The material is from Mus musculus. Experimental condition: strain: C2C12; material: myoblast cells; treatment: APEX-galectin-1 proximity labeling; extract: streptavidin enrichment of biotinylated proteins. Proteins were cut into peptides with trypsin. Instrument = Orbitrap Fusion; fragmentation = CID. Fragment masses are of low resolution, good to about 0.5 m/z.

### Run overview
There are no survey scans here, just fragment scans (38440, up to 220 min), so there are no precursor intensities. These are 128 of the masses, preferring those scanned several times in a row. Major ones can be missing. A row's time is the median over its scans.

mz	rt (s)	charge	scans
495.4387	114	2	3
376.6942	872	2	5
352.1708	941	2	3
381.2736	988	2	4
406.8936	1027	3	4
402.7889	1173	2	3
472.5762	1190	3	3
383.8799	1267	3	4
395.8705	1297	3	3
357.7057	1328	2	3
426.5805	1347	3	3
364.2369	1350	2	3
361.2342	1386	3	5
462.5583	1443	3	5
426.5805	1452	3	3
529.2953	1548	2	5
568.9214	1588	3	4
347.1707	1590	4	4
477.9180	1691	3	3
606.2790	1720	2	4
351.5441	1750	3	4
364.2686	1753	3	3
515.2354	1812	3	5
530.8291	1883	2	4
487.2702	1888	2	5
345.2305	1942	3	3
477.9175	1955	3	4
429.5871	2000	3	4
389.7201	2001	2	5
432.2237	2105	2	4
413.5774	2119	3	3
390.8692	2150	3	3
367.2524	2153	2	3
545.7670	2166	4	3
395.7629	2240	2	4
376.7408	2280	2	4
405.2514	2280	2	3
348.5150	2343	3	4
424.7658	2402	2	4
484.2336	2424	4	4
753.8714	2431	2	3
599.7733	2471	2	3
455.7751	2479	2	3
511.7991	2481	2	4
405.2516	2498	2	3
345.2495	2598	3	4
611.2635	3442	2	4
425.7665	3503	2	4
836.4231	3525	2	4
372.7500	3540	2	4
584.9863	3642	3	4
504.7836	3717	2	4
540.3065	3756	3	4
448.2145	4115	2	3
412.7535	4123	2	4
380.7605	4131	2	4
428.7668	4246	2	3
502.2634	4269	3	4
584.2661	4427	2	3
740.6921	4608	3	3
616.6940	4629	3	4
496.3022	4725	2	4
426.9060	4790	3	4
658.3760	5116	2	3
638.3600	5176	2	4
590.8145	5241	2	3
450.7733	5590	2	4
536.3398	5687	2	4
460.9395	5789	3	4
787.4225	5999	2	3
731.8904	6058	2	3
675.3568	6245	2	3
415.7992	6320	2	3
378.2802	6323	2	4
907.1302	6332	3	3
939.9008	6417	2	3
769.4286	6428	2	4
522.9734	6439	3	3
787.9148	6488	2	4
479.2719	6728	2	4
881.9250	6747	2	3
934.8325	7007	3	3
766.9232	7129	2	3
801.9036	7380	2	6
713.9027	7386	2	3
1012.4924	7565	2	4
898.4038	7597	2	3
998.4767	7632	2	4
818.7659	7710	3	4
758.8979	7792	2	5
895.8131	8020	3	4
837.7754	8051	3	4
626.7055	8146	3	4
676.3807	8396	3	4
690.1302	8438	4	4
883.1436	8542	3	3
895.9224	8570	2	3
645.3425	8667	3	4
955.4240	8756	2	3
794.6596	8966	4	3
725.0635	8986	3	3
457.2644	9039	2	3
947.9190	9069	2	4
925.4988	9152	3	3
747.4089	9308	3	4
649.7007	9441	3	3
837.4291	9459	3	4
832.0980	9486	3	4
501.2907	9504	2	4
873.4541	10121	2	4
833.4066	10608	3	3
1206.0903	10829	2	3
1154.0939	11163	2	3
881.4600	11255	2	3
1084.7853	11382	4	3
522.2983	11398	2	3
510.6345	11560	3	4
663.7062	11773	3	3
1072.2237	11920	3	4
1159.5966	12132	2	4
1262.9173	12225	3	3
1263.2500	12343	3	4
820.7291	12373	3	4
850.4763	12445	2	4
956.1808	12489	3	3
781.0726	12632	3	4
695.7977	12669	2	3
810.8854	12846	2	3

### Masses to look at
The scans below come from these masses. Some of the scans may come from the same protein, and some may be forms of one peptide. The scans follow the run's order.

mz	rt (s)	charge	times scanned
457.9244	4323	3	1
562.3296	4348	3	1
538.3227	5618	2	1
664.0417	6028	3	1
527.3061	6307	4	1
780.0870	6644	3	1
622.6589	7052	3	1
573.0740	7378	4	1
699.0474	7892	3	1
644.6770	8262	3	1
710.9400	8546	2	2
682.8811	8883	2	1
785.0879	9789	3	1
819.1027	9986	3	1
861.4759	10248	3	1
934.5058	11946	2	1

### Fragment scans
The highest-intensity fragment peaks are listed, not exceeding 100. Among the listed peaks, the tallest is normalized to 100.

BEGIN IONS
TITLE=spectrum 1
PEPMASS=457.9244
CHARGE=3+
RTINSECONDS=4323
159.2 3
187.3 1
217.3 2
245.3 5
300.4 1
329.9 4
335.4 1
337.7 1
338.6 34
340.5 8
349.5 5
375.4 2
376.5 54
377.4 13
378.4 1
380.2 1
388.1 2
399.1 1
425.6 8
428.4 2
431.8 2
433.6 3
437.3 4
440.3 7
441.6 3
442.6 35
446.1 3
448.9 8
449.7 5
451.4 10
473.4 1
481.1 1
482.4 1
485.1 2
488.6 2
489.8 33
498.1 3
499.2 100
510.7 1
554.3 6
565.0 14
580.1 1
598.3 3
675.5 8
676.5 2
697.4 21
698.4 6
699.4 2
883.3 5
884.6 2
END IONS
Candidate: HQSSGTVWLK[TMT6plex], very high
Marked peaks: 159.2: immonium W | 245.3: y2++ | 338.6: y3++ | 349.5: b7++ | 376.5: y1 | 377.4: y1 isotope | 440.3: b4 | 442.6: b8++ | 489.8: b9-H2O++ or y2 | 499.2: b9++ | 554.3: y8++ | 598.3: b6 | 675.5: y3 | 676.5: y3 isotope | 697.4: b7 | 698.4: b7 isotope | 883.3: b8

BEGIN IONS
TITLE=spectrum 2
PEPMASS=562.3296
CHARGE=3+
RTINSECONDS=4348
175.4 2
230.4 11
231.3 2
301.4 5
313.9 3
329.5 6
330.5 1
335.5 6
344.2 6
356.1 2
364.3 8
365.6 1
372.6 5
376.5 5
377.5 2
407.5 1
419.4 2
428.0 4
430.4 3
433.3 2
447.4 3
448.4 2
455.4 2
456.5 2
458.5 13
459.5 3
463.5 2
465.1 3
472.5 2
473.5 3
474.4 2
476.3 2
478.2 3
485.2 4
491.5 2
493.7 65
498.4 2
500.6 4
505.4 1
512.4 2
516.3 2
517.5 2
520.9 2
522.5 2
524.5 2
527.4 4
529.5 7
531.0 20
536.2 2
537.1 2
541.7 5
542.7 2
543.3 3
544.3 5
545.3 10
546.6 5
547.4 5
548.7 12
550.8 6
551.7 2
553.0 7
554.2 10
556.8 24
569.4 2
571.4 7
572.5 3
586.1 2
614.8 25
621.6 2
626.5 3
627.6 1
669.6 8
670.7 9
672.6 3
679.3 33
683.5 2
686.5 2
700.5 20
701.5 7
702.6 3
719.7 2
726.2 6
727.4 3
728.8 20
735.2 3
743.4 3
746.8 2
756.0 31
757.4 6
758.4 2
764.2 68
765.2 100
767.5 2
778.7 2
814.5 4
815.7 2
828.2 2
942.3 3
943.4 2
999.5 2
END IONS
Candidate: [TMT6plex]-VELEGGQGPGK[TMT6plex]R, very high
Marked peaks: 301.4: a1 | 430.4: a2 | 458.5: b2 | 459.5: b2 isotope | 465.1: y7++ | 493.7: y8++ | 548.7: b9++ or y9-H2O++ | 614.8: y10++ | 679.3: y11++ | 700.5: b4 | 701.5: b4 isotope | 756.0: b11++ | 757.4: b5 | 758.4: b5 isotope | 814.5: b6

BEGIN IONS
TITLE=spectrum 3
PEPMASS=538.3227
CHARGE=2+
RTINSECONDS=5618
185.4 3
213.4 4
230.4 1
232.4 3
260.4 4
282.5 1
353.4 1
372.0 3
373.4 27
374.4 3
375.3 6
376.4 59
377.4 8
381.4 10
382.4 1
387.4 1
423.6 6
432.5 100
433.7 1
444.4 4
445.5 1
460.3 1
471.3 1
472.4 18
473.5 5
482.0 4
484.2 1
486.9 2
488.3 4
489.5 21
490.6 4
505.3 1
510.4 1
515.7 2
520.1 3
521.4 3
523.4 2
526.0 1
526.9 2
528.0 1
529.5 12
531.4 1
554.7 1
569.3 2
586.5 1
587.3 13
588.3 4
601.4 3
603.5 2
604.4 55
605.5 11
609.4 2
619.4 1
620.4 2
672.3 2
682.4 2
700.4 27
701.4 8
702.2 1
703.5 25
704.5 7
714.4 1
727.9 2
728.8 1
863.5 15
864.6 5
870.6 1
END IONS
Candidate: LVC[Carbamidomethyl]VDIK[TMT6plex], very high
Marked peaks: 185.4: a2 | 213.4: b2 | 373.4: b3 | 374.4: b3 isotope | 376.4: y1 | 377.4: y1 isotope | 432.5: y5++ | 444.4: a4 | 472.4: b4 | 473.5: b4 isotope | 482.0: y6++ | 489.5: y2 | 490.6: y2 isotope | 529.5: precursor-H2O++ | 569.3: b5-H2O | 587.3: b5 | 588.3: b5 isotope | 604.4: y3 | 605.5: y3 isotope | 682.4: b6-H2O | 700.4: b6 | 701.4: b6 isotope | 703.5: y4 | 704.5: y4 isotope | 863.5: y5 | 864.6: y5 isotope

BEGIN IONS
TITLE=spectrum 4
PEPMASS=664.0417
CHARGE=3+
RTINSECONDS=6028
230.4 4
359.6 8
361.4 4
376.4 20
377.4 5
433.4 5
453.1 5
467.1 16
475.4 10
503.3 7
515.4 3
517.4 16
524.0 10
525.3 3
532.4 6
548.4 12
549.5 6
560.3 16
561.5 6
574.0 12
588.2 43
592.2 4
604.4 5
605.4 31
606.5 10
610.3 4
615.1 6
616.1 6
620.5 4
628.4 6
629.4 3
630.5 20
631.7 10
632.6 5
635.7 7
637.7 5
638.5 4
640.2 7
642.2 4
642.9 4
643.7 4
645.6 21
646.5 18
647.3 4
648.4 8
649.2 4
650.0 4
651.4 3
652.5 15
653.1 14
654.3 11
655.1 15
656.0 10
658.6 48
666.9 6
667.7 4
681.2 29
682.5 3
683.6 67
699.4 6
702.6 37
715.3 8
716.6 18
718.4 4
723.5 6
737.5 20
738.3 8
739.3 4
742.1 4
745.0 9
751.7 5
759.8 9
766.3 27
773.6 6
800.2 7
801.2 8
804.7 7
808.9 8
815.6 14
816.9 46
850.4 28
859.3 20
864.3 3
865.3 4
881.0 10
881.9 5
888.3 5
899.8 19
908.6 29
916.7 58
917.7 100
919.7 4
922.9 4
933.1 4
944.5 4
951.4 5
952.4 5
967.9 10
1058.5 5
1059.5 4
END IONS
Candidate: [TMT6plex]-ESK[TMT6plex]ENQWLGVSVR, very high
Marked peaks: 361.4: y3 | 467.1: b4++ | 517.4: y5 | 524.0: b5++ | 588.2: b6++ | 630.5: y6 | 681.2: b7++ | 737.5: b8++ | 766.3: b9++ | 815.6: b10++ | 816.9: y12++ | 859.3: b11++ | 899.8: b12-H2O++ | 908.6: b12++ | 944.5: y8

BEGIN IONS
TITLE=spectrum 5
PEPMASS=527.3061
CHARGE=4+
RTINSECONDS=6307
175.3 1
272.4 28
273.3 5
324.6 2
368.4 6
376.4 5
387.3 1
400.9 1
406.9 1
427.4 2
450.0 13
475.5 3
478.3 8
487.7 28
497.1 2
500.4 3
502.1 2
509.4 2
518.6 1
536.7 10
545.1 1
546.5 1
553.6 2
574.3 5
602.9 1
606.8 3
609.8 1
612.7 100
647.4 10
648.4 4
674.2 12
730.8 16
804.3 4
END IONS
Candidate: [TMT6plex]-ARPVLHVSQEIFIDPR, very high
Marked peaks: 272.4: y2 | 324.6: y5++ | 450.0: b10+++ | 487.7: b11+++ | 500.4: y4 | 509.4: y8++ | 574.3: b13+++ | 612.7: b14+++ | 647.4: y5 | 648.4: y5 isotope | 674.2: b10++ | 730.8: b11++ | 804.3: b12++

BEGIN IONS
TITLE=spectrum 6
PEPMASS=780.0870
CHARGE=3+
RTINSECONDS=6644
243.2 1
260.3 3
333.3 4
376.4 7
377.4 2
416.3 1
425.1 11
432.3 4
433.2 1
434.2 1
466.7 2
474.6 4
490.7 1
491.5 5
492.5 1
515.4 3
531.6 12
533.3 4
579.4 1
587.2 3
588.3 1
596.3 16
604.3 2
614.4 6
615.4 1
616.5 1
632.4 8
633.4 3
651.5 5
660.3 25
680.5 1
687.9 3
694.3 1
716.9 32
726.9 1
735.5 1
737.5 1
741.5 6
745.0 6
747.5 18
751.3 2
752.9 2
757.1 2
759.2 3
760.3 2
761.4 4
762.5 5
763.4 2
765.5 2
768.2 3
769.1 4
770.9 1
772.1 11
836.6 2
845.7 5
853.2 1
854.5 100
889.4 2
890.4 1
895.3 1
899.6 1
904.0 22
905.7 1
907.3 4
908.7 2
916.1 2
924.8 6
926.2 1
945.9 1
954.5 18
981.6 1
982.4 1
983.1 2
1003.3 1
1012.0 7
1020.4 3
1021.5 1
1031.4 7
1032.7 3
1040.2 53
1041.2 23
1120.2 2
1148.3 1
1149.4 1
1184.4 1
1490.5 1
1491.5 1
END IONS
Candidate: VC[Carbamidomethyl]GDTVFQLQENVK[TMT6plex]DK[TMT6plex], very high
Marked peaks: 260.3: b2 | 376.4: y1 | 377.4: y1 isotope | 425.1: y3++ | 432.3: b4 | 433.2: b4 isotope | 491.5: y2 | 492.5: y2 isotope | 515.4: b5-H2O | 531.6: y5++ | 533.3: b5 | 596.3: y6++ | 614.4: b6-H2O | 615.4: b6-H2O isotope | 632.4: b6 | 633.4: b6 isotope | 660.3: y7++ | 716.9: y8++ | 747.5: y15+++ | 761.4: b7-H2O | 854.5: y10++ | 904.0: y11++ | 907.3: b8 | 924.8: b14++ | 954.5: y12++ | 1012.0: y13++ | 1020.4: b9 | 1021.5: b9 isotope | 1040.2: y14++

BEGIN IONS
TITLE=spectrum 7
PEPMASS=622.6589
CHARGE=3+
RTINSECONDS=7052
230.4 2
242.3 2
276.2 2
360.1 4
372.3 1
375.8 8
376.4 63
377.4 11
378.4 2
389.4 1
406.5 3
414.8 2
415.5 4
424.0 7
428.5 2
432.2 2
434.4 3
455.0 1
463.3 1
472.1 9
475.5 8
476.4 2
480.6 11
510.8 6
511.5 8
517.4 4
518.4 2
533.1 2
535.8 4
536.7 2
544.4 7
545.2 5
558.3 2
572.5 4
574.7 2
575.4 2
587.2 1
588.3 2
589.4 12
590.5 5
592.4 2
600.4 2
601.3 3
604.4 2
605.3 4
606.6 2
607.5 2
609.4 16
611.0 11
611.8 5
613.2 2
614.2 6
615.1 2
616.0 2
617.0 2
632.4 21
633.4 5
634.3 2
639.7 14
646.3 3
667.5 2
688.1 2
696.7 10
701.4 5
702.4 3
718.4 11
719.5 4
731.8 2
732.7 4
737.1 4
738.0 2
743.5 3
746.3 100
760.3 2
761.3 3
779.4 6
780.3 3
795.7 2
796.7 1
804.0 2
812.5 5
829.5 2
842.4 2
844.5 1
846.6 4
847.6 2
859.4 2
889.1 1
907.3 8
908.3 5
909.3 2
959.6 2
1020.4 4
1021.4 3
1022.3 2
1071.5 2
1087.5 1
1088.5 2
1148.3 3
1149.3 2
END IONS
Compared with scan 6, the neutral mass is about 472.28 Da lighter. Recurring here: scan 6's b6, b8 and y1. Moved by the same mass, divided by the ion's charge: that scan's y8++ to 480.6 (y6++ here), y11++ to 667.5 (y9++ here).
Candidate: VC[Carbamidomethyl]GDTVFQLQENVK[TMT6plex], very high
Marked peaks: 376.4: y1 | 377.4: y1 isotope | 475.5: y2 | 476.4: y2 isotope | 480.6: y6++ | 544.4: y7++ | 589.4: y3 | 590.5: y3 isotope | 632.4: b6 | 633.4: b6 isotope | 639.7: b11++ | 667.5: y9++ | 696.7: b12++ | 718.4: y4 | 719.5: y4 isotope | 746.3: b13++ | 779.4: b7 | 780.3: b7 isotope | 846.6: y5 | 847.6: y5 isotope | 907.3: b8 | 908.3: b8 isotope

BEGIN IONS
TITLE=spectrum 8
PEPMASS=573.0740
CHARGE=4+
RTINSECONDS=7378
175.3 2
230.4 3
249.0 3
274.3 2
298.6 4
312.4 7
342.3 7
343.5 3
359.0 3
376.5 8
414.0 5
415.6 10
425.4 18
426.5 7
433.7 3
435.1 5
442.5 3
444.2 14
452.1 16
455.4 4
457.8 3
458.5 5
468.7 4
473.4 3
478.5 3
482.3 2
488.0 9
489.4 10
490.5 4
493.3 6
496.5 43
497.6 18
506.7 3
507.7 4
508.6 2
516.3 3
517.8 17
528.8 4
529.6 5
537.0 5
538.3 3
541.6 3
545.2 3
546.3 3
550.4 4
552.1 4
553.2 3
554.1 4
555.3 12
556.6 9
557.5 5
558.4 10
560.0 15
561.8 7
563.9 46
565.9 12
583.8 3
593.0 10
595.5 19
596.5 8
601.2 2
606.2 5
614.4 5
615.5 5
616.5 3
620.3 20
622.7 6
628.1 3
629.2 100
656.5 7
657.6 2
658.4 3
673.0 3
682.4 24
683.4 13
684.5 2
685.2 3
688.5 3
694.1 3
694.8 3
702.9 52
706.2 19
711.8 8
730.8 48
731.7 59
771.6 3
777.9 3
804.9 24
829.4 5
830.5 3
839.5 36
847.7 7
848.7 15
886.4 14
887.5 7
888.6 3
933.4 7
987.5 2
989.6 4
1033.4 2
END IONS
Candidate: [TMT6plex]-K[TMT6plex]EGEPGSLFGFSVALHR, very high
Marked peaks: 175.3: y1 | 312.4: y2 | 415.6: y7++ | 425.4: y3 | 426.5: y3 isotope | 444.2: y8++ | 452.1: b4++ | 496.5: y4 | 497.6: y4 isotope | 517.8: y9++ | 595.5: y5 | 596.5: y5 isotope | 629.2: b8++ | 682.4: y6 | 683.4: y6 isotope | 702.9: b9++ | 730.8: b10++ | 804.9: b11++ | 886.4: y8 | 887.5: y8 isotope

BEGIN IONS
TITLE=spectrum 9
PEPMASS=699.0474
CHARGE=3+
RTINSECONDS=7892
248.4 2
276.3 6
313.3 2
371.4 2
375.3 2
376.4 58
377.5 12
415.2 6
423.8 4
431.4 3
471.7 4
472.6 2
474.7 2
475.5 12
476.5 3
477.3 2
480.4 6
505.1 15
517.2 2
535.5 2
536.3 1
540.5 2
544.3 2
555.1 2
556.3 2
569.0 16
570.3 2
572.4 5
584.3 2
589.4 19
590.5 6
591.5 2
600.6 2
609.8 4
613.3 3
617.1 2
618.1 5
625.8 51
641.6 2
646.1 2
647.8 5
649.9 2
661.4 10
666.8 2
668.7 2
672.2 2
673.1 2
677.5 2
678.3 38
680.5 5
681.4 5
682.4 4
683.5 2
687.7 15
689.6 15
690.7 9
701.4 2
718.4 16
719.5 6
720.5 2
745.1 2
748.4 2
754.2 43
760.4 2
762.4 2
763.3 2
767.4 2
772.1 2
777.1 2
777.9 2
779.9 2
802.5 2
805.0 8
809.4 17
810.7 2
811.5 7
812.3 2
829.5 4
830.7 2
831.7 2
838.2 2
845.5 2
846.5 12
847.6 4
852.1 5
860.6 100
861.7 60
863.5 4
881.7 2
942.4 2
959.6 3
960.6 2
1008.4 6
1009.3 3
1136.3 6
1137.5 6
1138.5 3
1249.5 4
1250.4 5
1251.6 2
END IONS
Against scan 7, this peptide measures about 229.17 Da heavier. The peaks in common include that scan's y1, y2, y3, y4, y5 and y7++. Shifted by that mass, divided by the ion's charge: scan 7's b7 to 1008.4, b11++ to 754.2, b13++ to 860.6.
Candidate: [TMT6plex]-VC[Carbamidomethyl]GDTVFQLQENVK[TMT6plex], very high
Marked peaks: 376.4: y1 | 377.5: y1 isotope | 475.5: y2 | 476.5: y2 isotope | 505.1: b7++ | 544.3: y7++ | 569.0: b8++ | 572.4: y3-NH3 | 589.4: y3 | 590.5: y3 isotope | 618.1: y8++ | 625.8: b9++ | 661.4: b4 | 689.6: b10++ | 718.4: y4 | 719.5: y4 isotope | 754.2: b11++ | 762.4: b5 | 829.5: y5-NH3 | 846.5: y5 | 847.6: y5 isotope | 860.6: b13++ | 959.6: y6 | 960.6: y6 isotope | 1008.4: b7 | 1009.3: b7 isotope

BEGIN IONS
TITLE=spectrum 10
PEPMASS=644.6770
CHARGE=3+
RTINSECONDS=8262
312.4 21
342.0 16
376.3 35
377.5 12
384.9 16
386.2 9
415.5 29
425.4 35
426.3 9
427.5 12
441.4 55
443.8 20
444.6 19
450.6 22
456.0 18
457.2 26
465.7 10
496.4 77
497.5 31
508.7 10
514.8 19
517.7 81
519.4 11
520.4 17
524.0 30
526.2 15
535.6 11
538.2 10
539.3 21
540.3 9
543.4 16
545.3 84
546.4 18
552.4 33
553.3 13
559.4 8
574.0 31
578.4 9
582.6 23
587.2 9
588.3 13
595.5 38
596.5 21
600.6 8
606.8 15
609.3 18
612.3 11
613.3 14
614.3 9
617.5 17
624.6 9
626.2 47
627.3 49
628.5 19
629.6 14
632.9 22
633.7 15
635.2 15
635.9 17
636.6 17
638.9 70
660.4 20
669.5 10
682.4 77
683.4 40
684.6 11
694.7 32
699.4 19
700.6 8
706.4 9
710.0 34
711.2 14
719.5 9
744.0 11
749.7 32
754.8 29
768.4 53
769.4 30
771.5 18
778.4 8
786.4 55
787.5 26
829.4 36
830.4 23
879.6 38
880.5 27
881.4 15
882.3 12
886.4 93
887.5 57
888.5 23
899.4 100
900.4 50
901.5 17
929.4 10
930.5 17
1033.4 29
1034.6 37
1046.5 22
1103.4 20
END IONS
Relative to scan 8, this peptide measures about 357.26 Da lighter. The peaks in common include scan 8's y2, y3, y4, y5, y6, y8, y8++ and y9++. Shifted by that mass, divided by the ion's charge: that scan's b9++ to 524.0 (b8++ here), b10++ to 552.4 (b9++ here), b11++ to 626.2 (b10++ here).
Candidate: [TMT6plex]-EGEPGSLFGFSVALHR, very high
Marked peaks: 312.4: y2 | 425.4: y3 | 426.3: y3 isotope | 443.8: y8++ | 496.4: y4 | 497.5: y4 isotope | 517.7: y9++ | 524.0: b8++ | 545.3: b3 | 546.4: b3 isotope | 552.4: b9++ | 574.0: y10++ | 595.5: y5 | 617.5: y11++ | 626.2: b10++ | 638.9: precursor-H2O+++ | 669.5: b11++ | 682.4: y6 | 683.4: y6 isotope | 694.7: y13++ | 699.4: b5 | 700.6: b5 isotope | 786.4: b6 | 829.4: y7 | 830.4: y7 isotope | 879.6: b15++ | 886.4: y8 | 887.5: y8 isotope | 899.4: b7 | 900.4: b7 isotope | 1046.5: b8 | 1103.4: b9

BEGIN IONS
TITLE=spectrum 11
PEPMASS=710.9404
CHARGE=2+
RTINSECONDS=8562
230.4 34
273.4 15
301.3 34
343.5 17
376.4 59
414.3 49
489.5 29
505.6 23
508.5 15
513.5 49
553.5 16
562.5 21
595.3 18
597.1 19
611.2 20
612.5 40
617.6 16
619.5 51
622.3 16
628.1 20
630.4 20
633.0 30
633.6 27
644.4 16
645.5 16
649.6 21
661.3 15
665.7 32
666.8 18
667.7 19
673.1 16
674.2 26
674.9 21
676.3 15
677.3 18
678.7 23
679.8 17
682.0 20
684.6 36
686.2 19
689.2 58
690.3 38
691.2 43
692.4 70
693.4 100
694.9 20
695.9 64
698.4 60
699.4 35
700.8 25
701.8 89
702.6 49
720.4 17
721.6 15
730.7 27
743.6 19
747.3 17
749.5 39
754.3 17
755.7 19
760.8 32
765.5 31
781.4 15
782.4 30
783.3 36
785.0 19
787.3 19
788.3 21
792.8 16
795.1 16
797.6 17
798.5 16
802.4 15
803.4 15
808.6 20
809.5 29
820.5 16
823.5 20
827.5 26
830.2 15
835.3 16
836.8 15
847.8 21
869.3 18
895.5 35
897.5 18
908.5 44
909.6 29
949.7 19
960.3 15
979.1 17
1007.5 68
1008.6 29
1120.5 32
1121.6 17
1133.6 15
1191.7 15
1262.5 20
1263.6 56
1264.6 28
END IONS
Candidate: [TMT6plex]-AIVVTLSYGLR, very high
Marked peaks: 273.4: a1 | 301.3: b1 | 414.3: b2 | 508.5: y4 | 513.5: b3 | 595.3: y5 | 612.5: b4 | 701.8: precursor-H2O++ | 808.6: b6-H2O | 809.5: y7 | 908.5: y8 | 909.6: y8 isotope | 1007.5: y9 | 1008.6: y9 isotope | 1120.5: y10 | 1121.6: y10 isotope | 1133.6: b9

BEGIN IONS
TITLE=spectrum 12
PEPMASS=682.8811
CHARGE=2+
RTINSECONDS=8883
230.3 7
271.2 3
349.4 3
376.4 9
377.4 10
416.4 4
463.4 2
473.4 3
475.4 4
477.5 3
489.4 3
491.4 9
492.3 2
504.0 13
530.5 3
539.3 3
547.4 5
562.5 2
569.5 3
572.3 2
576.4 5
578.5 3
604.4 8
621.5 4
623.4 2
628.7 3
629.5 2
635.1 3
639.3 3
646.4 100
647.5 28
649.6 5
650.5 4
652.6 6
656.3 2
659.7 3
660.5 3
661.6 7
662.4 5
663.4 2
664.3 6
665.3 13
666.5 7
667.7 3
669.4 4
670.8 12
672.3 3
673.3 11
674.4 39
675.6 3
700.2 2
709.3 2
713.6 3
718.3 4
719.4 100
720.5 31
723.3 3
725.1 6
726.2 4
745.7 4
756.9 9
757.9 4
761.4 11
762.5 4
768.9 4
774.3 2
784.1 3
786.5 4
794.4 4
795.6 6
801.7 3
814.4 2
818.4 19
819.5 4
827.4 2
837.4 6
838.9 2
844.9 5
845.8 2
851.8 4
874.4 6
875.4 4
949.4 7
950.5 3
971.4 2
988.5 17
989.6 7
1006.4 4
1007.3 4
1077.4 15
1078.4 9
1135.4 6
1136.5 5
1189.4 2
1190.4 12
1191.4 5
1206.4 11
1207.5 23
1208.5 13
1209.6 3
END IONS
Candidate: [TMT6plex]-FNLDVMGAIR, very high
Marked peaks: 271.2: y2-NH3 | 377.4: b1 | 416.4: y4 | 463.4: a2 | 473.4: b2-H2O | 491.4: b2 | 492.3: b2 isotope | 547.4: y5 | 576.4: a3 | 604.4: b3 | 646.4: y6 | 647.5: y6 isotope | 719.4: b4 | 720.5: b4 isotope | 761.4: y7 | 762.5: y7 isotope | 818.4: b5 | 819.5: b5 isotope | 874.4: y8 | 875.4: y8 isotope | 988.5: y9

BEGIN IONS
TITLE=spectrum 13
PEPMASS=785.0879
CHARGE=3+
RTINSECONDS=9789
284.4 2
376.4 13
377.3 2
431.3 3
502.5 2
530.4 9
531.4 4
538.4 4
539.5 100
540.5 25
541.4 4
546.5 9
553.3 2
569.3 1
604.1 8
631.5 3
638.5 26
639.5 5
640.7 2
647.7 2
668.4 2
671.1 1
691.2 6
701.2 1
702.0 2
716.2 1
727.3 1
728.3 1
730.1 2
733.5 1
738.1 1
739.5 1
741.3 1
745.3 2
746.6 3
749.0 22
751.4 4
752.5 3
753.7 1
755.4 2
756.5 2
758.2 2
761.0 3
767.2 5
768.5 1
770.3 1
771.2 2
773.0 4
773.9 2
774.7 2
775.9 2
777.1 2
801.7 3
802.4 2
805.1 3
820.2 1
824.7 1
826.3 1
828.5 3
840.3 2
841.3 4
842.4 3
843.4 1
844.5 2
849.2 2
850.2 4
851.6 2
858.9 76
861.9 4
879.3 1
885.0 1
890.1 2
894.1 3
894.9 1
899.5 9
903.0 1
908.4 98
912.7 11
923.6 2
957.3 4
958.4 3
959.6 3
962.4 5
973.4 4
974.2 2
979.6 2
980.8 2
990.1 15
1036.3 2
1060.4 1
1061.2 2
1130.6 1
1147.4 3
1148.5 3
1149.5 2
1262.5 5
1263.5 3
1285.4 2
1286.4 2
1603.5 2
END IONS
Candidate: GLLFVTNIDSSDPDQLVYK[TMT6plex], very high
Marked peaks: 376.4: y1 | 377.3: y1 isotope | 431.3: b4 | 530.4: b5 | 531.4: b5 isotope | 539.5: y2 | 540.5: y2 isotope | 546.5: y7++ | 604.1: y8++ | 631.5: b6 | 638.5: y3 | 639.5: y3 isotope | 647.7: y9++ | 691.2: y10++ | 745.3: b7 | 751.4: y4 | 805.1: y12++ | 858.9: b16++ | 908.4: b17++ | 912.7: y14++ | 980.8: b18-H2O++

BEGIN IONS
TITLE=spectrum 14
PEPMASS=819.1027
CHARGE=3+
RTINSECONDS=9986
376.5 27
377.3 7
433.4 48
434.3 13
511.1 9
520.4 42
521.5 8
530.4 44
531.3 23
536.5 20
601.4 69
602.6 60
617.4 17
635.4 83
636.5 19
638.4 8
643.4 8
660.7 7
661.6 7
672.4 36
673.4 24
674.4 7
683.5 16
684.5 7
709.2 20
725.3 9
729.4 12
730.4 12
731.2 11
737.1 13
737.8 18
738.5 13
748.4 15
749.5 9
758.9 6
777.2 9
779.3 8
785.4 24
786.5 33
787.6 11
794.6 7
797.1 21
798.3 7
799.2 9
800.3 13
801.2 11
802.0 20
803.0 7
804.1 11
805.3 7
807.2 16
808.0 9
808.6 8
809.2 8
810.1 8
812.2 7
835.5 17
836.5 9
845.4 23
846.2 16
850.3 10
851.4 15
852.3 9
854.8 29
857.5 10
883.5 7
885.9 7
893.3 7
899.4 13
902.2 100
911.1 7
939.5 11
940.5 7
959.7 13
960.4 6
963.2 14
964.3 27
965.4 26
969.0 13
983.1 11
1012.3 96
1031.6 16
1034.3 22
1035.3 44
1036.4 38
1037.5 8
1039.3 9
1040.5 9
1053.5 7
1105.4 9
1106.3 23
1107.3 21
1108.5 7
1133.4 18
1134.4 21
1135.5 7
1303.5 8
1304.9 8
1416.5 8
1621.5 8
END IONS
Candidate: LTGPAGDLTLNSYLGFSIDSGK[TMT6plex], very high
Marked peaks: 376.5: y1 | 377.3: y1 isotope | 433.4: y2 | 434.3: y2 isotope | 520.4: y3 | 521.5: y3 isotope | 617.4: y4-H2O | 635.4: y4 | 636.5: y4 isotope | 643.4: b13-H2O++ | 709.2: b14++ | 725.3: b8 | 737.8: b15++ | 748.4: y5 | 749.5: y5 isotope | 758.9: y12++ | 808.6: b9-H2O | 835.5: y6 | 836.5: y6 isotope | 854.8: b17++ | 902.2: b18-H2O++ | 911.1: b18++ | 939.5: b10 | 940.5: b10 isotope | 959.7: b19-H2O++ | 969.0: b19++ | 1012.3: b20++ | 1035.3: y18-H2O++ | 1053.5: b11

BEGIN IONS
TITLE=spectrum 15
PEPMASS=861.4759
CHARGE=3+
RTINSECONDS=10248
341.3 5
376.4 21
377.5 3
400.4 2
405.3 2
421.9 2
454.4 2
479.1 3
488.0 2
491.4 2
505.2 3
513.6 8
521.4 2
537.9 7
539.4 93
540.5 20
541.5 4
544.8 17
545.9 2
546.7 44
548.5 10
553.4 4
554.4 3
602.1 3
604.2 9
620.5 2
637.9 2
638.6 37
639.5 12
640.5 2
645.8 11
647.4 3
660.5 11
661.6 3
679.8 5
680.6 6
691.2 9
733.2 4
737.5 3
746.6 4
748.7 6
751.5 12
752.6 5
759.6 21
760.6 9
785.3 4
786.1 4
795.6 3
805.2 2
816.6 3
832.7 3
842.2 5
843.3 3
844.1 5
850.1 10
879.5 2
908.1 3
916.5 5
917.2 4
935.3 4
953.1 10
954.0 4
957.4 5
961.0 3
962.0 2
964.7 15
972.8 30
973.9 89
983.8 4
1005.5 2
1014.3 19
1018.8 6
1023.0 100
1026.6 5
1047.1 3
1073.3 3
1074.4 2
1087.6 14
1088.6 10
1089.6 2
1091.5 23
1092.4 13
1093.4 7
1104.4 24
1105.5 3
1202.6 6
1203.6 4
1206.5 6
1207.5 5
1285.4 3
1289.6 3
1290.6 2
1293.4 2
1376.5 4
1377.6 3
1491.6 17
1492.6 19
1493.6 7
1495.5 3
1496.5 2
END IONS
Compared with scan 13, this peptide measures about 229.16 Da heavier. The peaks in common include that scan's y2, y3, y4, y7++, y8++, y9++, y10++ and y12++. Shifted by that mass: scan 13's b4 to 660.5, b5 to 759.6.
Candidate: [TMT6plex]-GLLFVTNIDSSDPDQLVYK[TMT6plex], very high
Marked peaks: 376.4: y1 or y4++ | 400.4: b2 | 513.6: b3 | 539.4: y2 | 540.5: y2 isotope | 546.7: y7++ | 604.2: y8++ | 638.6: y3 | 639.5: y3 isotope | 645.8: b10++ | 647.4: y9++ | 660.5: b4 | 661.6: b4 isotope | 691.2: y10++ | 748.7: y11++ | 751.5: y4 | 752.6: y4 isotope | 759.6: b5 | 760.6: b5 isotope | 805.2: y12++ | 879.5: y5 | 953.1: y15-H2O++ | 972.8: b16++ | 1087.6: b8 | 1088.6: b8 isotope | 1091.5: y7 | 1104.4: b18++

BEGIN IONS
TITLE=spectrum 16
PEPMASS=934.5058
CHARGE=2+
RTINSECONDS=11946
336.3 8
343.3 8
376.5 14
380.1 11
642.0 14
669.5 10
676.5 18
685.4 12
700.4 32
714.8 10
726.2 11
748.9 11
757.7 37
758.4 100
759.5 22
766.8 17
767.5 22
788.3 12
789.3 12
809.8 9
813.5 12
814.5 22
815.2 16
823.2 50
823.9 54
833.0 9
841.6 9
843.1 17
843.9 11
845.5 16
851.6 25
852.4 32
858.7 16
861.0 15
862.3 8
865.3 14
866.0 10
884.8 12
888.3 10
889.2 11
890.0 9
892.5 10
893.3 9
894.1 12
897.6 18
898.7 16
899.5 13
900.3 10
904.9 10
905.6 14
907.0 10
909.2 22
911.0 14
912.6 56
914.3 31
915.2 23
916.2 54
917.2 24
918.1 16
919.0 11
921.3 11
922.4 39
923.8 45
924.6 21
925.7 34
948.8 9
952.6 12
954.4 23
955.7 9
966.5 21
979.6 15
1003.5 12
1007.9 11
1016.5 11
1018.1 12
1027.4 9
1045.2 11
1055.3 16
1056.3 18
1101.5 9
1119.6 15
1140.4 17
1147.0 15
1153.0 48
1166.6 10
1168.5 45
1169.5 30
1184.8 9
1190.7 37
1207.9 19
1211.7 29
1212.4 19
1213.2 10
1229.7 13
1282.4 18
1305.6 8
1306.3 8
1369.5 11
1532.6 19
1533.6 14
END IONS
Candidate: [TMT6plex]-LTGPAGDLTLNSYLGF, high
Marked peaks: 336.3: y3 | 669.5: b5 | 700.4: y6 | 726.2: b6 | 813.5: y7 or a7 | 823.2: b7-H2O | 914.3: y8 | 915.2: y8 isotope | 925.7: precursor-H2O++ | 954.4: b8 | 1027.4: y9 | 1055.3: b9 | 1168.5: b10 | 1169.5: b10 isotope | 1282.4: b11 | 1369.5: b12 | 1532.6: b13 | 1533.6: b13 isotope

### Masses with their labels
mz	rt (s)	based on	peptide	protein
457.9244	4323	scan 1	HQSSGTVWLK[TMT6plex]	Itga7
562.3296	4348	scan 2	[TMT6plex]-VELEGGQGPGK[TMT6plex]R	Itga7
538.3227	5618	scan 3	LVC[Carbamidomethyl]VDIK[TMT6plex]	Itga7
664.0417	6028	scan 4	[TMT6plex]-ESK[TMT6plex]ENQWLGVSVR	Itga7
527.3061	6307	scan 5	[TMT6plex]-ARPVLHVSQEIFIDPR	Itga7
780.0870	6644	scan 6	VC[Carbamidomethyl]GDTVFQLQENVK[TMT6plex]DK[TMT6plex]	Itga7
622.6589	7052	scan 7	VC[Carbamidomethyl]GDTVFQLQENVK[TMT6plex]	Itga7
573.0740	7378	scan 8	[TMT6plex]-K[TMT6plex]EGEPGSLFGFSVALHR	Itga7
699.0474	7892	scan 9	[TMT6plex]-VC[Carbamidomethyl]GDTVFQLQENVK[TMT6plex]	Itga7
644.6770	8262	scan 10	[TMT6plex]-EGEPGSLFGFSVALHR	Itga7
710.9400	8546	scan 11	[TMT6plex]-AIVVTLSYGLR	Itga7
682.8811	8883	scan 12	[TMT6plex]-FNLDVMGAIR	Itga7
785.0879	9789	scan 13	GLLFVTNIDSSDPDQLVYK[TMT6plex]	Itga7
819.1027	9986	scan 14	LTGPAGDLTLNSYLGFSIDSGK[TMT6plex]	Itga7
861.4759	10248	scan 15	[TMT6plex]-GLLFVTNIDSSDPDQLVYK[TMT6plex]	Itga7
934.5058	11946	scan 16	[TMT6plex]-LTGPAGDLTLNSYLGF	Itga7

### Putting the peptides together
- Scans 1, 2, 3, 4, 5, 6, 7, 8, 9, 10, 11, 12, 13, 14, 15 and 16: 14 peptides of Integrin alpha-7 (Itga7, Q61738). These scans cover residues 34-60, 117-129, 268-286, 294-315, 515-530, 544-550, 599-608, 614-629, 632-642 and 925-936 of its 1179 residues.